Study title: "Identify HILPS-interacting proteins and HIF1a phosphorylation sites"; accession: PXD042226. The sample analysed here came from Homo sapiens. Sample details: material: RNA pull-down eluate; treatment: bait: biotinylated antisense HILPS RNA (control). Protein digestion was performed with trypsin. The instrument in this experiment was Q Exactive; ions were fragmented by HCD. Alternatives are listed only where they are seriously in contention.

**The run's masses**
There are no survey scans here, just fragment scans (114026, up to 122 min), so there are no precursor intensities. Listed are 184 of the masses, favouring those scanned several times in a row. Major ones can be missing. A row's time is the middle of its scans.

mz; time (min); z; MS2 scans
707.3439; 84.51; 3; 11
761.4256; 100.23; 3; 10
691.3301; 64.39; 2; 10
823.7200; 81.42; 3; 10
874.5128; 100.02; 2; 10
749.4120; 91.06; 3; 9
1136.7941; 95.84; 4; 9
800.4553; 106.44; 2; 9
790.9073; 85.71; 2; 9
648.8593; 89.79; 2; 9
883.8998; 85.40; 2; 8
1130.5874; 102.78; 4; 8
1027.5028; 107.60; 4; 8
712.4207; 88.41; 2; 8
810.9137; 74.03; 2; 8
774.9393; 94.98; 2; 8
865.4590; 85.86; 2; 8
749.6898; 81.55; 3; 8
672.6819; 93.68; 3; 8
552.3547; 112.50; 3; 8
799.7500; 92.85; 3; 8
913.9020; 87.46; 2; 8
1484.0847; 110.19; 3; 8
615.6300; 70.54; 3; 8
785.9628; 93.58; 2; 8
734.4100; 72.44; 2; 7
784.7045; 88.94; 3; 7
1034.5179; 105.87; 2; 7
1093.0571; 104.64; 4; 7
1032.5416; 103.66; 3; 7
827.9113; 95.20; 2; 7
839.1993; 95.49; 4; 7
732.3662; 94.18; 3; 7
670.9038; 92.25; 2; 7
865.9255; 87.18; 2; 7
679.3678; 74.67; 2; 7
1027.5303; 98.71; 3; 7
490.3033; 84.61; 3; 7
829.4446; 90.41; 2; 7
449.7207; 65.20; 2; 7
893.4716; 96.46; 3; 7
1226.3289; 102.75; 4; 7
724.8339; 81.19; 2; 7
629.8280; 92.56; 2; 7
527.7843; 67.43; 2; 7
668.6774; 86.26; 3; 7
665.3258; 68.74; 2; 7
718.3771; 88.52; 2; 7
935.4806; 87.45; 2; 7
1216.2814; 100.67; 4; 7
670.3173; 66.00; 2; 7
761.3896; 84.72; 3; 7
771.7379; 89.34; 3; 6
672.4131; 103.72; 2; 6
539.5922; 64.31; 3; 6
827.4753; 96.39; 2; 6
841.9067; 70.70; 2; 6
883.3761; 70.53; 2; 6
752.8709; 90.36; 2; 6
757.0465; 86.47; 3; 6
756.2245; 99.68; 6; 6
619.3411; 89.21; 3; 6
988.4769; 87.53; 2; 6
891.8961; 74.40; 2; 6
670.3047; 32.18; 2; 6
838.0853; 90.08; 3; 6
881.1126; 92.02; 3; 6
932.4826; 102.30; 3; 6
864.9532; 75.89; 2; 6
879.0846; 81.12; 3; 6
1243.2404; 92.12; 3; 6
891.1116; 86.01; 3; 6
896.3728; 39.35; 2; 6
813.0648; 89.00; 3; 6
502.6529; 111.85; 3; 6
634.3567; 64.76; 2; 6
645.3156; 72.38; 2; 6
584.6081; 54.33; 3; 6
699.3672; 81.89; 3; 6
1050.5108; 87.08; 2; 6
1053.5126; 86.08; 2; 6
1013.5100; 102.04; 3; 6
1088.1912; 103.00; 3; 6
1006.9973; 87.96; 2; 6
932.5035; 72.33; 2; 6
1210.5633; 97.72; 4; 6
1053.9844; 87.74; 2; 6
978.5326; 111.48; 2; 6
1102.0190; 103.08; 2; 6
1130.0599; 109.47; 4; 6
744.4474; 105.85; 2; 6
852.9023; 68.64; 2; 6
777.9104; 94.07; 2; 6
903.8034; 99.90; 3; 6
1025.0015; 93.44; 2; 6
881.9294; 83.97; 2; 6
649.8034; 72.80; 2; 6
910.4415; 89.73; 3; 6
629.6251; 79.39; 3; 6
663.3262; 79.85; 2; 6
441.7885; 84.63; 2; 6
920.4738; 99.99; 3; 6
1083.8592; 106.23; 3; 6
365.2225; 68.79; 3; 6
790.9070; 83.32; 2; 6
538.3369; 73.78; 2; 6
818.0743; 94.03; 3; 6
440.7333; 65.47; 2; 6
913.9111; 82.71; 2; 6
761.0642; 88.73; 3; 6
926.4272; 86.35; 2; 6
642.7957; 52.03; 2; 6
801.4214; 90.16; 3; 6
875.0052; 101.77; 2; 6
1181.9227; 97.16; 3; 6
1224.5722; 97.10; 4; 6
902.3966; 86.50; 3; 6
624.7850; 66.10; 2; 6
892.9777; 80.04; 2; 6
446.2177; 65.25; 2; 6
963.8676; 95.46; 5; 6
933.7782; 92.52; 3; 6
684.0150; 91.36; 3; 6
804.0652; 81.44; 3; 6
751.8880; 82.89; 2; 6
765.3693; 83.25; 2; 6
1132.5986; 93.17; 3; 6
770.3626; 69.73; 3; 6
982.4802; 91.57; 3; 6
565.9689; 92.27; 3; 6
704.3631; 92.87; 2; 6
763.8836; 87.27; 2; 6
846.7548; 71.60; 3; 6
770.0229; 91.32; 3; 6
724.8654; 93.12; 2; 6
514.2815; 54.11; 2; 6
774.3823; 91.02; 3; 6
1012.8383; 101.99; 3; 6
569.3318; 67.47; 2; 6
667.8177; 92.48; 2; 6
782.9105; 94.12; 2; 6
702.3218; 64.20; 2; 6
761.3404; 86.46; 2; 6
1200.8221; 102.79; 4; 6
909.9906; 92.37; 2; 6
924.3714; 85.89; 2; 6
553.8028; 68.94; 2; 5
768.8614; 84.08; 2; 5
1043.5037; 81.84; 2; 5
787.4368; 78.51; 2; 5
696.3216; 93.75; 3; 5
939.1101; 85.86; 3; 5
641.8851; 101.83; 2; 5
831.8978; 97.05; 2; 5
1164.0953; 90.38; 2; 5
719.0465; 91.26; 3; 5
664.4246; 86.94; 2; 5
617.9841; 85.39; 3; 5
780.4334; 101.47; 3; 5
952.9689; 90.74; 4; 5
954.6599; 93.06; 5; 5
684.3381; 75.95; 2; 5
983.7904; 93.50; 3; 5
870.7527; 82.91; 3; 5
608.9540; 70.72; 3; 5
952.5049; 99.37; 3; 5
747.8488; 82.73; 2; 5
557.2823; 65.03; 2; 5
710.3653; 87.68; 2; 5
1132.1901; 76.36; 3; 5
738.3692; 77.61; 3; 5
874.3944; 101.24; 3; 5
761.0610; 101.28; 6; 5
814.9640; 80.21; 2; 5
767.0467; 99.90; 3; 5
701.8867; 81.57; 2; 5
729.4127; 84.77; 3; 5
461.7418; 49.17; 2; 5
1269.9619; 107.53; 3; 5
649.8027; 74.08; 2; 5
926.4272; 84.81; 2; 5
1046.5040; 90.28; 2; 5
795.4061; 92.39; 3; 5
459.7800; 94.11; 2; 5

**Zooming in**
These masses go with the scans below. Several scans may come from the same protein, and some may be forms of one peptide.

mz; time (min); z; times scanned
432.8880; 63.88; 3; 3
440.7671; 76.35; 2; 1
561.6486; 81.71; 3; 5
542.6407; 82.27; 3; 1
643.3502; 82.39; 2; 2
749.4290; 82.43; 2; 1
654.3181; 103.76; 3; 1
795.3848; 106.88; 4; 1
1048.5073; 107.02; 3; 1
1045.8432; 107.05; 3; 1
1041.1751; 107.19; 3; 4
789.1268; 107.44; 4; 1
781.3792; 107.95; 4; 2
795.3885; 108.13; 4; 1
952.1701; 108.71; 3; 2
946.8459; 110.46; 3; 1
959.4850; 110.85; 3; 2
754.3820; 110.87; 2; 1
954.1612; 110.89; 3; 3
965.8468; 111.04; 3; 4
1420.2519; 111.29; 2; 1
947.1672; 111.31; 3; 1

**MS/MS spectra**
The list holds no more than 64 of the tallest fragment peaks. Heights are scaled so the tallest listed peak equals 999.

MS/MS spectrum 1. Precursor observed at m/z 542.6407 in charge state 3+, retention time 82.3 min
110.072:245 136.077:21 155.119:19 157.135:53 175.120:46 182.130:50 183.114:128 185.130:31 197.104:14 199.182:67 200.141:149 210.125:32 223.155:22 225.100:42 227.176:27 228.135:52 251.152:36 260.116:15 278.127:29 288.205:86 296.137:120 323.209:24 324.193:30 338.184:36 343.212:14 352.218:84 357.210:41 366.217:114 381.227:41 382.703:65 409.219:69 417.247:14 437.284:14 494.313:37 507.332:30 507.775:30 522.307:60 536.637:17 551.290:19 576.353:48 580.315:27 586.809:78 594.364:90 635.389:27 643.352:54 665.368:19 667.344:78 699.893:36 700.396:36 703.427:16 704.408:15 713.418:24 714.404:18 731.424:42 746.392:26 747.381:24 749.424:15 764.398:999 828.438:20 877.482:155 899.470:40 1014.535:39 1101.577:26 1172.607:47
Potential peptides:
* QVLIASHLPSYELR (99%)
From: Acetyl-CoA carboxylase 1 (ACACA, Q13085)
Interpreted peaks: 175.12 y1, 288.21 y2, 417.25 y3, 580.32 y4, 667.34 y5, 764.40 y6, 382.70 y6++, 877.48 y7, 1014.54 y8, 507.78 y8++, 1101.58 y9, 551.29 y9++, 1172.61 y10, 586.81 y10++, 643.35 y11++, 699.89 y12++, 228.14 b2, 746.39 y6-H2O, 210.13 b2-H2O, 323.21 b3-H2O, 324.19 b3-NH3, 507.33 b5-H2O, 594.36 b6-H2O, 731.42 b7-H2O, 366.22 b7-H2O++, 200.14 a2, 536.64 prec-H2O+++, 157.14 internal-IA-CO, 185.13 internal-IA, 197.10 internal-SH-CO, 199.18 internal-LI-CO, 223.16 internal-HL-CO, 225.10 internal-SH, 227.18 internal-LI, 251.15 internal-HL, 278.13 internal-ASH-H2O, 296.14 internal-ASH, 338.18 internal-SHL, 409.22 internal-IASH, 110.07 imm H, 136.08 imm Y, 700.40 y12++ isotope

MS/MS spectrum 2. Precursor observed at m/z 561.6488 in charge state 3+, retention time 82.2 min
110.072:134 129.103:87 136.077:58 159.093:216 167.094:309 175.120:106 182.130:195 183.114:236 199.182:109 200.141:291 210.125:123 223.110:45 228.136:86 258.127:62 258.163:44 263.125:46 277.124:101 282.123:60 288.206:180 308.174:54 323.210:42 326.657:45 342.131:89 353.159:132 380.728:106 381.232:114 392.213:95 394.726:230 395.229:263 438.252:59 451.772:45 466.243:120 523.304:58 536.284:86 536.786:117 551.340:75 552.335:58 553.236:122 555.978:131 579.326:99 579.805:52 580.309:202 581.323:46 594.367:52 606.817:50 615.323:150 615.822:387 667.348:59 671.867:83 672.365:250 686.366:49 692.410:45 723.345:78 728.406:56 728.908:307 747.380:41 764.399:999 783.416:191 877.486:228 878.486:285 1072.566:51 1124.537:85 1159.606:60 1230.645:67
Compared with scan 1, the neutral mass is about 57.02 Da heavier. Recurring here: scan 1's b2, y1, y2, y4, y5, y6 and y7. Moved by the same mass, divided by the ion's charge: that scan's y8++ to 536.28, y9++ to 579.81, y10++ to 615.32, y11++ to 671.87, y12++ to 728.41.
Potential peptides:
* QVLIASH[+57.0215]LPSYELR (90%)
From: Acetyl-CoA carboxylase 1 (ACACA, Q13085)
Interpreted peaks: 175.12 y1, 288.21 y2, 580.31 y4, 667.35 y5, 764.40 y6, 877.49 y7, 536.28 y8++, 579.81 y9++, 615.32 y10++, 671.87 y11++, 728.41 y12++, 228.14 b2, 747.38 y6-NH3, 606.82 y10-NH3++, 210.13 b2-H2O, 323.21 b3-H2O, 594.37 b6-H2O, 394.73 b7-H2O++, 200.14 a2, 555.98 prec-NH3+++, 353.16 internal-ASH[+57.0215], 466.24 internal-IASH[+57.0215], 110.07 imm H, 136.08 imm Y

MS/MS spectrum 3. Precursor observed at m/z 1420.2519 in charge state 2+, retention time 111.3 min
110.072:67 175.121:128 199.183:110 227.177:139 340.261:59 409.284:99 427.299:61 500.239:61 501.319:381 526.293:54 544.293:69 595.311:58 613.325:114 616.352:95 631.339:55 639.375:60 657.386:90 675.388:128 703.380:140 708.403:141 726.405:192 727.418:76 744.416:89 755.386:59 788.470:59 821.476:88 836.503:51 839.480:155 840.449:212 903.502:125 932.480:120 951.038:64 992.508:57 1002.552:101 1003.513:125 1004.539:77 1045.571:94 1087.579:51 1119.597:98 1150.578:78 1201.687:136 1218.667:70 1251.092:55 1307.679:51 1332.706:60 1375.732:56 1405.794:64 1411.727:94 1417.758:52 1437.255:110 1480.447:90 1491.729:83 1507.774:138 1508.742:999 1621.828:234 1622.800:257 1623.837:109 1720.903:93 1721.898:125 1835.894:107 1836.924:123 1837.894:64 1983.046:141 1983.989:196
Potential peptides:
* LILSETSIFDVLPNFFYHSN[+0.9840]QVVR (95%)
From: Acetyl-CoA carboxylase 1 (ACACA, Q13085)
Interpreted peaks: 175.12 y1, 501.32 y4, 616.35 y5, 703.38 y6, 840.45 y7, 1003.51 y8, 1150.58 y9, 1508.74 y12, 1621.83 y13, 1720.90 y14, 1835.89 y15, 227.18 b2, 340.26 b3, 427.30 b4, 657.39 b6, 744.42 b7, 1119.60 b10, 1218.67 b11, 1491.73 y12-NH3, 409.28 b4-H2O, 639.38 b6-H2O, 726.41 b7-H2O, 839.48 b8-H2O, 1983.05 b17-NH3, 199.18 a2, 1411.73 prec-NH3++, 110.07 imm H, 1721.90 y14 isotope

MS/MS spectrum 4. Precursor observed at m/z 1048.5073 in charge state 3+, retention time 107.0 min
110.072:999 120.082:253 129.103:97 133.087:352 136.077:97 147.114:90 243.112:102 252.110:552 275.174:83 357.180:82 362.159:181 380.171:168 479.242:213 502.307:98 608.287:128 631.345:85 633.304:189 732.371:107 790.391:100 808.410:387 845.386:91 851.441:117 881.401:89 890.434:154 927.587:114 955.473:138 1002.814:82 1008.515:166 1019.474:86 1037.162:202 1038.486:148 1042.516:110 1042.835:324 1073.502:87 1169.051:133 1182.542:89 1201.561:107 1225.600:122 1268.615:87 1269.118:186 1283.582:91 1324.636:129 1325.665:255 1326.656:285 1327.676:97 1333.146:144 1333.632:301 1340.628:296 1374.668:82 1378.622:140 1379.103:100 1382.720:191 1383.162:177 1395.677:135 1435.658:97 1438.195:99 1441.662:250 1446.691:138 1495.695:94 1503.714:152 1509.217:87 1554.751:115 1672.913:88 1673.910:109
Potential peptides:
* HNQVESIFLSAIDMYGHQFC[+57.0215]IENLQK plus a sodium ion in place of a proton (+21.982 Da), site not determined (90%)
From: Acetyl-CoA carboxylase 1 (ACACA, Q13085)
Interpreted peaks: 147.11 y1, 275.17 y2, 502.31 y4, 1073.50 y8, 1201.56 y9, 1395.68 y11, 845.39 y13++, 1038.49 y17++, 1268.62 y21++, 1333.15 y22++, 1446.69 y24++, 1503.71 y25++, 1002.81 y25+++, 252.11 b2, 380.17 b3, 479.24 b4, 608.29 b5, 808.41 b7, 955.47 b8, 1378.62 b23++, 129.10 y1-H2O, 1324.64 y22-NH3++, 1438.20 y24-NH3++, 362.16 b3-H2O, 790.39 b7-H2O, 1042.52 prec-H2O+++, 1042.84 prec-NH3+++, 243.11 internal-NQ, 357.18 internal-QVE, 110.07 imm H, 120.08 imm F, 136.08 imm Y, 1269.12 y21++ isotope

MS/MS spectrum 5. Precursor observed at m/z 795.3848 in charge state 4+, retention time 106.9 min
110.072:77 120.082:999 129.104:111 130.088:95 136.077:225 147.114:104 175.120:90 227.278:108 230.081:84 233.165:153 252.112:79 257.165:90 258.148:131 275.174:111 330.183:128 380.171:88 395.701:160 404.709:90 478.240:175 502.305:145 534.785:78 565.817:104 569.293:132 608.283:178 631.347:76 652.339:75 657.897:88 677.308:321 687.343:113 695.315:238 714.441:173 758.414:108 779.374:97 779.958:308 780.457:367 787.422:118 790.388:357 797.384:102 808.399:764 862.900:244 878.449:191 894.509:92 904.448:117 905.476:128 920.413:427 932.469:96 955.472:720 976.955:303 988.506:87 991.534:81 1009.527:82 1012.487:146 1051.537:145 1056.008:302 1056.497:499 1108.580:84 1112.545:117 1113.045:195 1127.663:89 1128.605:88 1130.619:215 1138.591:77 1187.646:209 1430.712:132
Compared with scan 4, the neutral mass is about 35.01 Da heavier. The peaks in common include that scan's b2, b3, b5, b7, b8, y1, y2 and y4. Moved by the same mass, divided by the ion's charge: scan 4's y11 to 1430.71, y13++ to 862.90, y17++ to 1056.01.
Potential peptides:
* HNQVESIFLSAIDMYGH[+57.0215]QFC[+57.0215]IENLQK (70%)
From: Acetyl-CoA carboxylase 1 (ACACA, Q13085), if the peptide is right
Interpreted peaks: 147.11 y1, 275.17 y2, 502.31 y4, 631.35 y5, 904.45 y7, 1051.54 y8, 687.34 y10++, 1430.71 y11, 797.38 y12++, 862.90 y13++, 920.41 y14++, 976.96 y15++, 1012.49 y16++, 1056.01 y17++, 1112.55 y18++, 252.11 b2, 380.17 b3, 608.28 b5, 695.32 b6, 808.40 b7, 404.71 b7++, 955.47 b8, 478.24 b8++, 534.79 b9++, 129.10 y1-H2O, 130.09 y1-NH3, 257.17 y2-H2O, 258.15 y2-NH3, 677.31 b6-H2O, 790.39 b7-H2O, 395.70 b7-H2O++, 569.29 b10-H2O++, 110.07 imm H, 120.08 imm F, 136.08 imm Y, 1113.05 y18++ isotope

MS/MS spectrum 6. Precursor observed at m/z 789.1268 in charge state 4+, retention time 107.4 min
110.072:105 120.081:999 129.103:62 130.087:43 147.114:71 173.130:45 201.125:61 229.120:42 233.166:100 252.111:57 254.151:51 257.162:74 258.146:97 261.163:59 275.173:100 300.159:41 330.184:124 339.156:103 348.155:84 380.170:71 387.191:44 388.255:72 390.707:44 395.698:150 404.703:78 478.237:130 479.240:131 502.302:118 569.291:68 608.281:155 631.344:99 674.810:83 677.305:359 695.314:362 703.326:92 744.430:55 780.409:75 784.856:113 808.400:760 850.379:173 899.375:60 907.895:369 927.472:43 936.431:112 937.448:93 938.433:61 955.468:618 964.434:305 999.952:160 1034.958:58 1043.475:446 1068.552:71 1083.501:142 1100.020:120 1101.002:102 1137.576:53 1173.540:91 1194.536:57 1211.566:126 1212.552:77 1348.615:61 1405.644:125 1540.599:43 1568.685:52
Potential peptides: no confident match

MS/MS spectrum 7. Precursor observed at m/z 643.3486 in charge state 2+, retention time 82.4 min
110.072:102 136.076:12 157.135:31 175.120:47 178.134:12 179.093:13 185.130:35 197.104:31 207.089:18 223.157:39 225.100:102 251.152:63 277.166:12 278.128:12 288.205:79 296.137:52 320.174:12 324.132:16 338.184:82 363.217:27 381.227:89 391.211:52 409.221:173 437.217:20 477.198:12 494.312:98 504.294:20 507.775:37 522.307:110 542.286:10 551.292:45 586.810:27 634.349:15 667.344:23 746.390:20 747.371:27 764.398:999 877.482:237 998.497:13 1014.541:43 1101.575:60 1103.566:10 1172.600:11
Relative to scan 1, this peptide measures about 340.22 Da lighter. Shared peaks include scan 1's y5, y6, y7, y8, y8++, y9, y9++ and y10++.
Potential peptides:
* IASHLPSYELR (99%)
From: Acetyl-CoA carboxylase 1 (ACACA, Q13085) (or a close relative)
Interpreted peaks: 175.12 y1, 288.21 y2, 667.34 y5, 764.40 y6, 877.48 y7, 1014.54 y8, 507.78 y8++, 1101.58 y9, 551.29 y9++, 586.81 y10++, 185.13 b2, 409.22 b4, 522.31 b5, 998.50 b9, 746.39 y6-H2O, 747.37 y6-NH3, 542.29 y9-H2O++, 391.21 b4-H2O, 504.29 b5-H2O, 157.14 a2, 381.23 a4, 494.31 a5, 634.35 prec-H2O++, 197.10 internal-SH-CO, 207.09 internal-SH-H2O, 223.16 internal-HL-CO, 225.10 internal-SH, 251.15 internal-HL, 278.13 internal-ASH-H2O, 296.14 internal-ASH, 320.17 internal-SHL-H2O, 338.18 internal-SHL, 477.20 internal-PSYE, 110.07 imm H, 136.08 imm Y

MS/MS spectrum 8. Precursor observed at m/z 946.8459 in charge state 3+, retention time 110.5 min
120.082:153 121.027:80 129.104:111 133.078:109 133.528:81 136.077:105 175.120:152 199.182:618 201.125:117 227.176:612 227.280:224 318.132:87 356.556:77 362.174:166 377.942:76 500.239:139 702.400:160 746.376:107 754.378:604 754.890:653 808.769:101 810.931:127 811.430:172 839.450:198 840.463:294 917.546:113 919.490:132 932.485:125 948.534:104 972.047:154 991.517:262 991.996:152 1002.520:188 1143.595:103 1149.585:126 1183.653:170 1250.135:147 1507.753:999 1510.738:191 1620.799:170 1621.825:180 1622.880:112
Relative to scan 3, this peptide measures about 0.97 Da lighter. The peaks in common include scan 3's b2 and y1. Shifted by that mass: that scan's y6 to 702.40, y8 to 1002.52, y9 to 1149.59, y12 to 1507.75.
Potential peptides:
* LILSETSIFDVLPNFFYHSNQVVR (90%)
From: Acetyl-CoA carboxylase 1 (ACACA, Q13085)
Interpreted peaks: 175.12 y1, 702.40 y6, 839.45 y7, 1002.52 y8, 1149.59 y9, 1507.75 y12, 754.38 y12++, 810.93 y13++, 991.52 y16++, 1250.14 y21++, 227.18 b2, 199.18 a2, 201.13 internal-LS, 318.13 internal-SET, 362.17 internal-FDV, 120.08 imm F, 136.08 imm Y, 811.43 y13++ isotope

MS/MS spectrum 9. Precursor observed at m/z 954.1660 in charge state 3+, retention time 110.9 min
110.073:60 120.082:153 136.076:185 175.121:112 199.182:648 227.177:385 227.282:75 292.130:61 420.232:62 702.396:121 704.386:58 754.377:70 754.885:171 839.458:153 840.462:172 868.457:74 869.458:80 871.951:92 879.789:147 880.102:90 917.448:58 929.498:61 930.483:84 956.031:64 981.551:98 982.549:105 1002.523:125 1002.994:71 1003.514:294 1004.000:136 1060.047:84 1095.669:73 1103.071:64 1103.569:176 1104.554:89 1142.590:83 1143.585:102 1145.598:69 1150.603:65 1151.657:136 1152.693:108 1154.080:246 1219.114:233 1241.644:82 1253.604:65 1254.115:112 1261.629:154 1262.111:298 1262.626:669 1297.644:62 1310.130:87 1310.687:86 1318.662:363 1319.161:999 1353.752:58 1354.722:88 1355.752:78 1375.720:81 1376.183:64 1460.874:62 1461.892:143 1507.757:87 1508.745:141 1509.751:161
Potential peptides:
* LILSETSIFDVLPNFFYHSNQVVR + a sodium ion in place of a proton (+21.982 Da) (site open) (40%)
From: Acetyl-CoA carboxylase 1 (ACACA, Q13085), if the peptide is right
Interpreted peaks: 175.12 y1, 702.40 y6, 839.46 y7, 420.23 y7++, 1002.52 y8, 1507.76 y12, 754.38 y12++, 227.18 b2, 1353.75 b12, 199.18 a2, 110.07 imm H, 120.08 imm F, 136.08 imm Y

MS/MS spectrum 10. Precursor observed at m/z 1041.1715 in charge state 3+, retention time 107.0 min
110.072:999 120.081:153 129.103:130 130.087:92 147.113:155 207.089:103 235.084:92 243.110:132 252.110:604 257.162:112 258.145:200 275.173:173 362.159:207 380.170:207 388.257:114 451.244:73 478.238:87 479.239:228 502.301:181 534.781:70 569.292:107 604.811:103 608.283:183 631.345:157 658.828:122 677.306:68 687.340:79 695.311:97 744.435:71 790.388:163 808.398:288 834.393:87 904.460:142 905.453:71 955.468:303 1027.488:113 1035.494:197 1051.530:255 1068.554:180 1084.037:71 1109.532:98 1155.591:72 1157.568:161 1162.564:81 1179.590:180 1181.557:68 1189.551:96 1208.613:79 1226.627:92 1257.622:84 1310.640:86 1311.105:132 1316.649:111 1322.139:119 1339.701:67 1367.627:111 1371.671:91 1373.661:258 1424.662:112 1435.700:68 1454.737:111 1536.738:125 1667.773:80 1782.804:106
Against scan 4, the neutral mass is about 22.01 Da lighter. Recurring here: scan 4's b3, b4, b5, b7, b8, y1, y2 and y4. Moved by the same mass, divided by the ion's charge: that scan's b23++ to 1367.63, y11 to 1373.66, y13++ to 834.39, y17++ to 1027.49, y21++ to 1257.62.
Potential peptides:
* HNQVESIFLSAIDMYGHQFC[+57.0215]IENLQK (99%)
From: Acetyl-CoA carboxylase 1 (ACACA, Q13085)
Interpreted peaks: 147.11 y1, 275.17 y2, 388.26 y3, 502.30 y4, 631.35 y5, 744.44 y6, 904.46 y7, 1051.53 y8, 1179.59 y9, 1316.65 y10, 658.83 y10++, 1373.66 y11, 687.34 y11++, 1536.74 y12, 1667.77 y13, 834.39 y13++, 1782.80 y14, 1027.49 y17++, 1157.57 y19++, 1257.62 y21++, 1322.14 y22++, 1371.67 y23++, 1435.70 y24++, 252.11 b2, 380.17 b3, 479.24 b4, 608.28 b5, 695.31 b6, 808.40 b7, 955.47 b8, 478.24 b8++, 1068.55 b9, 534.78 b9++, 1155.59 b10, 1226.63 b11, 1339.70 b12, 1454.74 b13, 1109.53 b19++, 1189.55 b20++, 1367.63 b23++, 129.10 y1-H2O, 130.09 y1-NH3, 257.16 y2-H2O, 258.15 y2-NH3, 1162.56 y9-NH3, 235.08 b2-NH3, 362.16 b3-H2O, 677.31 b6-H2O, 790.39 b7-H2O, 569.29 b10-H2O++, 1208.61 b11-H2O, 604.81 b11-H2O++, 451.24 a4, 1035.49 prec-NH3+++, 243.11 internal-NQ, 110.07 imm H, 120.08 imm F

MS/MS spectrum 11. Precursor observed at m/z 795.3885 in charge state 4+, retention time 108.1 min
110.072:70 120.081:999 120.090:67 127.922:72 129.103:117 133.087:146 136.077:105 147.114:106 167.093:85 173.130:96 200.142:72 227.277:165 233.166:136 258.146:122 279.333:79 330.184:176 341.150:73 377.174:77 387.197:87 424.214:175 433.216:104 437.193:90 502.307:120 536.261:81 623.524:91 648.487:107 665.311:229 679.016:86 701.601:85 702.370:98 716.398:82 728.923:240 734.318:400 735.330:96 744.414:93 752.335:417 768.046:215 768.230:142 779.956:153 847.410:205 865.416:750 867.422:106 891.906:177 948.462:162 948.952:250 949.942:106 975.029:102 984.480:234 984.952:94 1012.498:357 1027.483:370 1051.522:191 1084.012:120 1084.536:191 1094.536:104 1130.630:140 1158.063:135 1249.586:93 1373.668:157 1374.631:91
Potential peptides:
* H[+57.0215]NQVESIFLSAIDMYGHQFC[+57.0215]IENLQK (40%)
* [+57.0215]-HNQVESIFLSAIDMYGHQFC[+57.0215]IENLQK (30%)
The doubt is over which residue is modified.
From: Acetyl-CoA carboxylase 1 (ACACA, Q13085), if the peptide is right
Interpreted peaks under the best match: 147.11 y1, 502.31 y4, 744.41 y6, 1051.52 y8, 1373.67 y11, 891.91 y14++, 948.46 y15++, 1027.48 y17++, 1084.01 y18++, 437.19 b3, 536.26 b4, 665.31 b5, 752.34 b6, 865.42 b7, 433.22 b7++, 1012.50 b8, 129.10 y1-H2O, 258.15 y2-NH3, 734.32 b6-H2O, 847.41 b7-H2O, 424.21 b7-H2O++, 167.09 a1, 110.07 imm H, 120.08 imm F, 136.08 imm Y

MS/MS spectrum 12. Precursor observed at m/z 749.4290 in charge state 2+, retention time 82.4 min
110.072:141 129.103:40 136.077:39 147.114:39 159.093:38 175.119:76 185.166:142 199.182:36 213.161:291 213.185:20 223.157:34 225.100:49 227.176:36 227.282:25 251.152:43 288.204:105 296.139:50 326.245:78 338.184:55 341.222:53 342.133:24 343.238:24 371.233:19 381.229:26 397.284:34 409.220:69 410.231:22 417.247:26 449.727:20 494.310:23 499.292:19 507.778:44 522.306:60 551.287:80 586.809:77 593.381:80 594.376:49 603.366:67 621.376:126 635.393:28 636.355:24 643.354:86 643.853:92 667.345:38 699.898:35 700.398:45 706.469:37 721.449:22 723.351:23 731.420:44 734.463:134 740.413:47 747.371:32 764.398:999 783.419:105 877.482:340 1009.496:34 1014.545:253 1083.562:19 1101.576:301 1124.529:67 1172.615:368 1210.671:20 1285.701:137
Relative to scan 1, this peptide measures about 128.06 Da lighter. Shared peaks include that scan's y8, y8++, y9, y9++, y10, y10++, y11++ and y12++.
Potential peptides:
* VLIASHLPSYELR (99%)
From: Acetyl-CoA carboxylase 1 (ACACA, Q13085)
Interpreted peaks: 175.12 y1, 288.20 y2, 417.25 y3, 667.35 y5, 764.40 y6, 877.48 y7, 1014.55 y8, 507.78 y8++, 1101.58 y9, 551.29 y9++, 1172.62 y10, 586.81 y10++, 1285.70 y11, 643.35 y11++, 699.90 y12++, 213.16 b2, 326.25 b3, 397.28 b4, 621.38 b6, 734.46 b7, 747.37 y6-NH3, 1083.56 y9-H2O, 603.37 b6-H2O, 185.17 a2, 593.38 a6, 706.47 a7, 199.18 internal-LI-CO, 223.16 internal-HL-CO, 225.10 internal-SH, 227.18 internal-LI, 251.15 internal-HL, 296.14 internal-ASH, 338.18 internal-SHL, 409.22 internal-IASH, 110.07 imm H, 136.08 imm Y, 643.85 y11++ isotope, 700.40 y12++ isotope

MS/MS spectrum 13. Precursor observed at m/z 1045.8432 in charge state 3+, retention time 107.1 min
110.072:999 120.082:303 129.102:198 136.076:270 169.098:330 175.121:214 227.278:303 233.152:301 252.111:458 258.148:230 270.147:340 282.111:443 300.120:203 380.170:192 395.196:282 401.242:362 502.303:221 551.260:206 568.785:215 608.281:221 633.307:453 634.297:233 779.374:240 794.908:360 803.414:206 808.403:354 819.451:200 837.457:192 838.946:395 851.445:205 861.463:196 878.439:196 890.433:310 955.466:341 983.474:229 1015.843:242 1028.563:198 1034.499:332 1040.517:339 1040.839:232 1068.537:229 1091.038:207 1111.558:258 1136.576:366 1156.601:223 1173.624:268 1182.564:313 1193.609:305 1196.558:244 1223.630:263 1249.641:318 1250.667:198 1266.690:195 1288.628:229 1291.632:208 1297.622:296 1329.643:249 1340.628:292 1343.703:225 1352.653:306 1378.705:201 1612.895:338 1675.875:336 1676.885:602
Potential peptides:
* HNQVESIFLSAIDMYGHQFC[+71.0371]IENLQK (35%)
From: Acetyl-CoA carboxylase 1 (ACACA, Q13085), if the peptide is right
Interpreted peaks: 502.30 y4, 1193.61 y9, 1034.50 y17++, 1091.04 y18++, 252.11 b2, 380.17 b3, 608.28 b5, 808.40 b7, 955.47 b8, 1196.56 b20++, 129.10 y1-H2O, 258.15 y2-NH3, 110.07 imm H, 120.08 imm F, 136.08 imm Y

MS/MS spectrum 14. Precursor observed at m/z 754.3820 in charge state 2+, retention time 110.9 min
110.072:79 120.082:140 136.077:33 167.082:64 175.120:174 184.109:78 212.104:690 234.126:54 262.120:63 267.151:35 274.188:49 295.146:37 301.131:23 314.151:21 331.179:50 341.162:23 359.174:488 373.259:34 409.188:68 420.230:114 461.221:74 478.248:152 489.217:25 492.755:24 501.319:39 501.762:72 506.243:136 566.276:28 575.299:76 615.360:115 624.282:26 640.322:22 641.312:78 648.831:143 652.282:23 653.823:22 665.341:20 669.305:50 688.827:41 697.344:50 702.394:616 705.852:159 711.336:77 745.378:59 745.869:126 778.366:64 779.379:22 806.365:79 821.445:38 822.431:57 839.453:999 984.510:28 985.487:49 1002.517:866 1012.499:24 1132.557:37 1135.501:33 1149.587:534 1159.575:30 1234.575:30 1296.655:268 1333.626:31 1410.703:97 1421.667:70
Compared with scan 8, the neutral mass is about 1330.77 Da lighter. Shared peaks include that scan's y1, y6, y7, y8 and y9.
Potential peptides:
* PNFFYHSNQVVR (99%)
From: Acetyl-CoA carboxylase 1 (ACACA, Q13085)
Interpreted peaks: 175.12 y1, 274.19 y2, 373.26 y3, 501.32 y4, 615.36 y5, 702.39 y6, 839.45 y7, 420.23 y7++, 1002.52 y8, 501.76 y8++, 1149.59 y9, 575.30 y9++, 1296.66 y10, 648.83 y10++, 1410.70 y11, 705.85 y11++, 212.10 b2, 359.17 b3, 506.24 b4, 669.31 b5, 806.37 b6, 1135.50 b9, 1234.58 b10, 821.45 y7-H2O, 822.43 y7-NH3, 984.51 y8-H2O, 985.49 y8-NH3, 492.76 y8-H2O++, 1132.56 y9-NH3, 640.32 y10-NH3++, 697.34 y11-NH3++, 341.16 b3-H2O, 489.22 b4-NH3, 652.28 b5-NH3, 184.11 a2, 331.18 a3, 478.25 a4, 641.31 a5, 745.38 prec-H2O++, 745.87 prec-NH3++, 234.13 internal-NF-CO, 262.12 internal-NF, 267.15 internal-FF-CO, 295.15 internal-FF, 301.13 internal-YH, 409.19 internal-NFF, 110.07 imm H, 120.08 imm F, 136.08 imm Y

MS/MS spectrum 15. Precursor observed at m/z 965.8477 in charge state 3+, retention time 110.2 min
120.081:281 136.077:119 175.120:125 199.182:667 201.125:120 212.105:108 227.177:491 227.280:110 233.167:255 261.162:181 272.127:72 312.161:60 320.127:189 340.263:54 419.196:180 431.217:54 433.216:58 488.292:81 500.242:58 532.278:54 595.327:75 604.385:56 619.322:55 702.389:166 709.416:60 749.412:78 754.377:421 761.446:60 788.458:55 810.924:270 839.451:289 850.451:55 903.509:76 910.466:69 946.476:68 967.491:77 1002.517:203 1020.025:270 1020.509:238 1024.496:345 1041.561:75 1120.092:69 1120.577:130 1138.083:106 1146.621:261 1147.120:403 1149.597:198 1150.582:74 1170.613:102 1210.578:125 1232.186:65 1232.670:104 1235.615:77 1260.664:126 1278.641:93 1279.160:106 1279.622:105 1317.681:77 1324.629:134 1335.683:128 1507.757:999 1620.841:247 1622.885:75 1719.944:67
Against scan 8, this peptide measures about 57.01 Da heavier. Recurring here: that scan's y1, y6, y7, y8, y9, y12, y12++ and y13++. Moved by the same mass, divided by the ion's charge: scan 8's y16++ to 1020.03, y21++ to 1278.64.
Potential peptides:
* LILSETSIFD[+57.0215]VLPNFFYHSNQVVR (75%)
From: Acetyl-CoA carboxylase 1 (ACACA, Q13085), if the peptide is right
Interpreted peaks: 175.12 y1, 702.39 y6, 839.45 y7, 1002.52 y8, 1149.60 y9, 1507.76 y12, 754.38 y12++, 1620.84 y13, 810.92 y13++, 946.48 y15++, 1020.03 y16++, 1120.09 y18++, 1170.61 y19++, 1278.64 y21++, 227.18 b2, 340.26 b3, 1279.62 y10-NH3, 199.18 a2, 201.13 internal-LS, 212.11 internal-PN, 233.17 internal-IF-CO, 261.16 internal-IF, 272.13 internal-D[+57.0215]V, 320.13 internal-FD[+57.0215], 419.20 internal-FD[+57.0215]V, 431.22 internal-LSET, 532.28 internal-IFD[+57.0215]V, 120.08 imm F, 136.08 imm Y

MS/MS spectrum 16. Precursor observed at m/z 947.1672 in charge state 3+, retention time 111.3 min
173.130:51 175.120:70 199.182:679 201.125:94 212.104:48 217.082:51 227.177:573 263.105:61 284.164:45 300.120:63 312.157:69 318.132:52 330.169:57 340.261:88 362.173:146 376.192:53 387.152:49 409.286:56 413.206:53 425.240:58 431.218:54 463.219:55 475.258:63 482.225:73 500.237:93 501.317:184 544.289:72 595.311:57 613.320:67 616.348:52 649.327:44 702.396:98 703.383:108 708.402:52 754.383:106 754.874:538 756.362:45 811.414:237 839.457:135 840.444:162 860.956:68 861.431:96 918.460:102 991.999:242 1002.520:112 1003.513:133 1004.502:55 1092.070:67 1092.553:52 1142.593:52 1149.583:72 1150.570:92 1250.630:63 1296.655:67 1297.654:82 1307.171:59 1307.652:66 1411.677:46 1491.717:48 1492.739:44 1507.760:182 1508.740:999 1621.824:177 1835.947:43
Same neutral mass as scan 3, at another charge and at about the same time. Shared peaks include that scan's y4, y5, y6, y7, y8, y9, y12 and y13.
Potential peptides:
* LILSETSIFDVLPNFFYHSN[+0.9840]QVVR (95%)
From: Acetyl-CoA carboxylase 1 (ACACA, Q13085)
Interpreted peaks: 175.12 y1, 501.32 y4, 616.35 y5, 703.38 y6, 840.44 y7, 1003.51 y8, 1150.57 y9, 1297.65 y10, 649.33 y10++, 1411.68 y11, 1508.74 y12, 754.87 y12++, 1621.82 y13, 811.41 y13++, 860.96 y14++, 1835.95 y15, 918.46 y15++, 992.00 y16++, 1092.07 y18++, 1142.59 y19++, 1250.63 y21++, 1307.17 y22++, 227.18 b2, 340.26 b3, 1491.72 y12-NH3, 409.29 b4-H2O, 199.18 a2, 173.13 internal-LS-CO, 201.13 internal-LS, 212.10 internal-PN, 217.08 internal-SE, 263.11 internal-FD, 300.12 internal-SET-H2O, 312.16 internal-LSE-H2O, 318.13 internal-SET, 330.17 internal-LSE, 362.17 internal-FDV, 376.19 internal-IFD, 425.24 internal-DVLP, 431.22 internal-LSET, 463.22 internal-SIFD, 475.26 internal-IFDV

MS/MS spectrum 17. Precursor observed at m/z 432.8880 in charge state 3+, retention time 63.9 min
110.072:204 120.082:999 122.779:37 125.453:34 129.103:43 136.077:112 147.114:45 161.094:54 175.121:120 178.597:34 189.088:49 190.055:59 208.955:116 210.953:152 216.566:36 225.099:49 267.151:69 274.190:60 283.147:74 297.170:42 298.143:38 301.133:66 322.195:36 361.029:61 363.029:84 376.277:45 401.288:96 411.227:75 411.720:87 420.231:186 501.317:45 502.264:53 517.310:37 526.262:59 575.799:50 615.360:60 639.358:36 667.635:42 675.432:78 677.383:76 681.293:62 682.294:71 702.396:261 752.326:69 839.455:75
Against scan 14, this peptide measures about 211.11 Da lighter. The peaks in common include scan 14's y1, y2, y4, y5, y6, y7 and y7++.
Potential peptides:
* FFYHSNQVVR (99%)
From: Acetyl-CoA carboxylase 1 (ACACA, Q13085)
Interpreted peaks: 175.12 y1, 274.19 y2, 501.32 y4, 615.36 y5, 702.40 y6, 839.46 y7, 420.23 y7++, 298.14 b4++, 682.29 b5, 411.23 y7-H2O++, 411.72 y7-NH3++, 267.15 a2, 225.10 internal-HS, 301.13 internal-YH, 110.07 imm H, 120.08 imm F, 136.08 imm Y

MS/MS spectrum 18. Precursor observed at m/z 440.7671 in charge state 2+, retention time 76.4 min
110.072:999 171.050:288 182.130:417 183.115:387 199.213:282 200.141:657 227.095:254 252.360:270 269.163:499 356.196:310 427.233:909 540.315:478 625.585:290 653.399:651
Relative to scan 1, this peptide measures about 745.38 Da lighter. Moved by the same mass: scan 1's y8 to 269.16 (y2 here), y9 to 356.20 (y3 here), y10 to 427.23 (y4 here).
Potential peptides:
* QVLIASHL (99%)
From: Acetyl-CoA carboxylase 1 (ACACA, Q13085)
Interpreted peaks: 269.16 y2, 356.20 y3, 427.23 y4, 540.32 y5, 653.40 y6, 200.14 a2, 110.07 imm H

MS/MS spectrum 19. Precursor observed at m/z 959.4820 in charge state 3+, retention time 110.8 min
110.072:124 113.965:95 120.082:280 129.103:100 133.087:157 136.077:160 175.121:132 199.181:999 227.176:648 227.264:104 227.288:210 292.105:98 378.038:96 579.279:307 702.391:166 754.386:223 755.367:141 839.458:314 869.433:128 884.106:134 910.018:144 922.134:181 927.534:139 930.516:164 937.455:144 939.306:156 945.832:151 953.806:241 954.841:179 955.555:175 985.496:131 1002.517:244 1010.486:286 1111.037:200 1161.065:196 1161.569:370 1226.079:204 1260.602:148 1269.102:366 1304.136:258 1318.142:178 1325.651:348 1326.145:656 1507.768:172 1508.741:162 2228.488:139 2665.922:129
Potential peptides:
* LILSETSIFDVLPNFFYHSNQVVR with a calcium ion in place of two protons (+37.947 Da); the site is not settled (40%)
From: Acetyl-CoA carboxylase 1 (ACACA, Q13085), if the peptide is right
Interpreted peaks: 175.12 y1, 702.39 y6, 839.46 y7, 1002.52 y8, 1507.77 y12, 754.39 y12++, 1010.49 y16++, 1161.07 y19++, 1269.10 y21++, 1325.65 y22++, 884.11 y22+++, 227.18 b2, 985.50 y8-NH3, 1260.60 y21-NH3++, 199.18 a2, 953.81 prec-NH3+++, 110.07 imm H, 120.08 imm F, 136.08 imm Y, 1161.57 y19++ isotope, 1326.15 y22++ isotope

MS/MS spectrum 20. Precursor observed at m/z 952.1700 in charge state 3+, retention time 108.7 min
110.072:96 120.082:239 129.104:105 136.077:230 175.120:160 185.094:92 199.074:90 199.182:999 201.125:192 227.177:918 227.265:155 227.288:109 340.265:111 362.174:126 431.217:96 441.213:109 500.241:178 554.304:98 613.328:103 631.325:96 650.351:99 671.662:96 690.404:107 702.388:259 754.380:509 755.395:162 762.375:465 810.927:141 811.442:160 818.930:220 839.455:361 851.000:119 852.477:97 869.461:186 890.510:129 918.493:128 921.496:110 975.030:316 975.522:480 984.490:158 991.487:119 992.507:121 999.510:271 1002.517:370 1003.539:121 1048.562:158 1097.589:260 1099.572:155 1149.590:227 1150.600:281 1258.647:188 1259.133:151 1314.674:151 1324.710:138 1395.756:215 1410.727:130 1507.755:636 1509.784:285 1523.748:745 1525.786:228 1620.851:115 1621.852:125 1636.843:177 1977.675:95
Potential peptides:
* LILSETSIFDVLP[+15.9949]NFFYHSNQVVR (30%)
From: Acetyl-CoA carboxylase 1 (ACACA, Q13085), if the peptide is right
Interpreted peaks: 175.12 y1, 702.39 y6, 839.46 y7, 1002.52 y8, 1149.59 y9, 1410.73 y11, 1523.75 y12, 762.38 y12++, 1636.84 y13, 818.93 y13++, 999.51 y16++, 1099.57 y18++, 1314.67 y22++, 227.18 b2, 340.27 b3, 984.49 y8-H2O, 199.18 a2, 201.13 internal-LS, 362.17 internal-FDV, 431.22 internal-LSET, 110.07 imm H, 120.08 imm F, 136.08 imm Y, 1150.60 y9 isotope

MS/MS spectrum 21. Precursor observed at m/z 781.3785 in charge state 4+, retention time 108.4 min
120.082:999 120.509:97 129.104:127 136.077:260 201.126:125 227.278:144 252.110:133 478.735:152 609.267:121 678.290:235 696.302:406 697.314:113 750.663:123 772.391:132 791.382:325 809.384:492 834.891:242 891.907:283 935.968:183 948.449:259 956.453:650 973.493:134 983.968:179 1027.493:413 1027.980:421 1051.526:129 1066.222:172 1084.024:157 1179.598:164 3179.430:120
Against scan 10, this peptide measures about 0.99 Da heavier. Shared peaks include that scan's b2, y8, y9 and y17++. Shifted by that mass, divided by the ion's charge: scan 10's b5 to 609.27, b6 to 696.30, b7 to 809.38, b8 to 956.45, b8++ to 478.74.
Potential peptides:
* HNQ[+0.9840]VESIFLSAIDMYGHQFC[+57.0215]IENLQK (80%)
From: Acetyl-CoA carboxylase 1 (ACACA, Q13085), if the peptide is right
Interpreted peaks: 1051.53 y8, 1179.60 y9, 891.91 y14++, 948.45 y15++, 983.97 y16++, 1027.49 y17++, 1084.02 y18++, 252.11 b2, 609.27 b5, 696.30 b6, 809.38 b7, 956.45 b8, 478.74 b8++, 129.10 y1-H2O, 678.29 b6-H2O, 791.38 b7-H2O, 1027.98 b18-NH3++, 201.13 internal-SI, 120.08 imm F, 136.08 imm Y

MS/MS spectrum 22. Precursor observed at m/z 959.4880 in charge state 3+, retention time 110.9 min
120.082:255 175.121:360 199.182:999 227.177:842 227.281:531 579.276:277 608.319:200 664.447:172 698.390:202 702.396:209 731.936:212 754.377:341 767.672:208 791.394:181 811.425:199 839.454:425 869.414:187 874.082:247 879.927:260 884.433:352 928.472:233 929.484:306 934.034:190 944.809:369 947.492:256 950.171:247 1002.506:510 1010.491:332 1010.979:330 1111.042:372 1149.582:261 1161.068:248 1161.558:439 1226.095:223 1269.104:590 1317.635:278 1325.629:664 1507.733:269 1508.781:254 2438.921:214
Potential peptides:
* LILSETSIFDVLPNFFYHSNQVVR and a potassium ion in place of a proton (+37.956 Da), position not fixed by the fragments (40%)
From: Acetyl-CoA carboxylase 1 (ACACA, Q13085), if the peptide is right
Interpreted peaks: 175.12 y1, 702.40 y6, 839.45 y7, 1002.51 y8, 1149.58 y9, 1507.73 y12, 754.38 y12++, 1010.49 y16++, 1161.07 y19++, 1269.10 y21++, 1325.63 y22++, 227.18 b2, 199.18 a2, 120.08 imm F

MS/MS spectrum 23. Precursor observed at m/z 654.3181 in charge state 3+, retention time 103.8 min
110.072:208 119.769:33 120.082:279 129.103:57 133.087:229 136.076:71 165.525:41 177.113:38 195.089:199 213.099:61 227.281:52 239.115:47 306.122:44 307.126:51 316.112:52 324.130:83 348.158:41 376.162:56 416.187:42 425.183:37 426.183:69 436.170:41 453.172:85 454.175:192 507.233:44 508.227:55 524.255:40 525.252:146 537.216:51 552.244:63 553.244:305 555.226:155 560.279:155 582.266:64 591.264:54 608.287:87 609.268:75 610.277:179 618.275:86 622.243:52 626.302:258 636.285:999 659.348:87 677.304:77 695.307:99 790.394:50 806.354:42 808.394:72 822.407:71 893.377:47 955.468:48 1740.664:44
Against scan 10, the neutral mass is about 1160.56 Da lighter. The peaks in common include that scan's b5, b6, b7 and b8. Shifted by that mass: that scan's y11 to 213.10 (y2 here).
Potential peptides:
* HNQVESIFLSAIDMYGH (99%)
From: Acetyl-CoA carboxylase 1 (ACACA, Q13085) (or a close relative)
Interpreted peaks: 213.10 y2, 376.16 y3, 806.35 y7, 893.38 y8, 608.29 b5, 695.31 b6, 348.16 b6++, 808.39 b7, 955.47 b8, 195.09 y2-H2O, 677.30 b6-H2O, 790.39 b7-H2O, 110.07 imm H, 120.08 imm F, 136.08 imm Y

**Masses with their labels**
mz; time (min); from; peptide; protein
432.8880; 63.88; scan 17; FFYHSNQVVR; ACACA
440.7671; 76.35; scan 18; QVLIASHL; ACACA
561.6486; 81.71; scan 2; QVLIASH[+57.0215]LPSYELR; ACACA
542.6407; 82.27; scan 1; QVLIASHLPSYELR; ACACA
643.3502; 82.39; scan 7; IASHLPSYELR; ACACA (or a close relative)
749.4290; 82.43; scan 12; VLIASHLPSYELR; ACACA
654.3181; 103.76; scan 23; HNQVESIFLSAIDMYGH; ACACA (or a close relative)
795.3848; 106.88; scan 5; HNQVESIFLSAIDMYGH[+57.0215]QFC[+57.0215]IENLQK (uncertain); ACACA, if the peptide is right
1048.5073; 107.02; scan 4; HNQVESIFLSAIDMYGHQFC[+57.0215]IENLQK + a sodium ion in place of a proton (+21.982 Da) (site open); ACACA
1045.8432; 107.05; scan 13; HNQVESIFLSAIDMYGHQFC[+71.0371]IENLQK (only a guess); ACACA, if the peptide is right
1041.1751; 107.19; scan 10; HNQVESIFLSAIDMYGHQFC[+57.0215]IENLQK; ACACA
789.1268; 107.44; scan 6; not assigned; -
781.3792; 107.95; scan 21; HNQ[+0.9840]VESIFLSAIDMYGHQFC[+57.0215]IENLQK (uncertain); ACACA, if the peptide is right
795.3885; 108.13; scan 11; H[+57.0215]NQVESIFLSAIDMYGHQFC[+57.0215]IENLQK (only a guess); ACACA, if the peptide is right
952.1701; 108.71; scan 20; LILSETSIFDVLP[+15.9949]NFFYHSNQVVR (only a guess); ACACA, if the peptide is right
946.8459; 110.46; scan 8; LILSETSIFDVLPNFFYHSNQVVR; ACACA
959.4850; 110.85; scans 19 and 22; LILSETSIFDVLPNFFYHSNQVVR + a potassium ion in place of a proton (+37.956 Da) (site open) (only a guess); ACACA, if the peptide is right
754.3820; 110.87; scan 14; PNFFYHSNQVVR; ACACA
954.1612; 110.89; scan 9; LILSETSIFDVLPNFFYHSNQVVR, carrying a sodium ion in place of a proton (+21.982 Da) at an undetermined site (only a guess); ACACA, if the peptide is right
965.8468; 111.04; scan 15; LILSETSIFD[+57.0215]VLPNFFYHSNQVVR (uncertain); ACACA, if the peptide is right
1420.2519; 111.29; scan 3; LILSETSIFDVLPNFFYHSN[+0.9840]QVVR; ACACA
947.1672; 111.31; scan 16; LILSETSIFDVLPNFFYHSN[+0.9840]QVVR; ACACA

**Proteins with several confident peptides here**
- Scans 1, 2, 3, 4, 7, 8, 10, 12, 14, 16, 17, 18 and 23: 9 peptides of Acetyl-CoA carboxylase 1 (ACACA, Q13085). These scans cover residues 1083-1146 of its 2346 residues. 2 of the peptides could also come from a close relative. Scans 5, 9, 11, 13, 15, 19, 20, 21 and 22 may belong here too.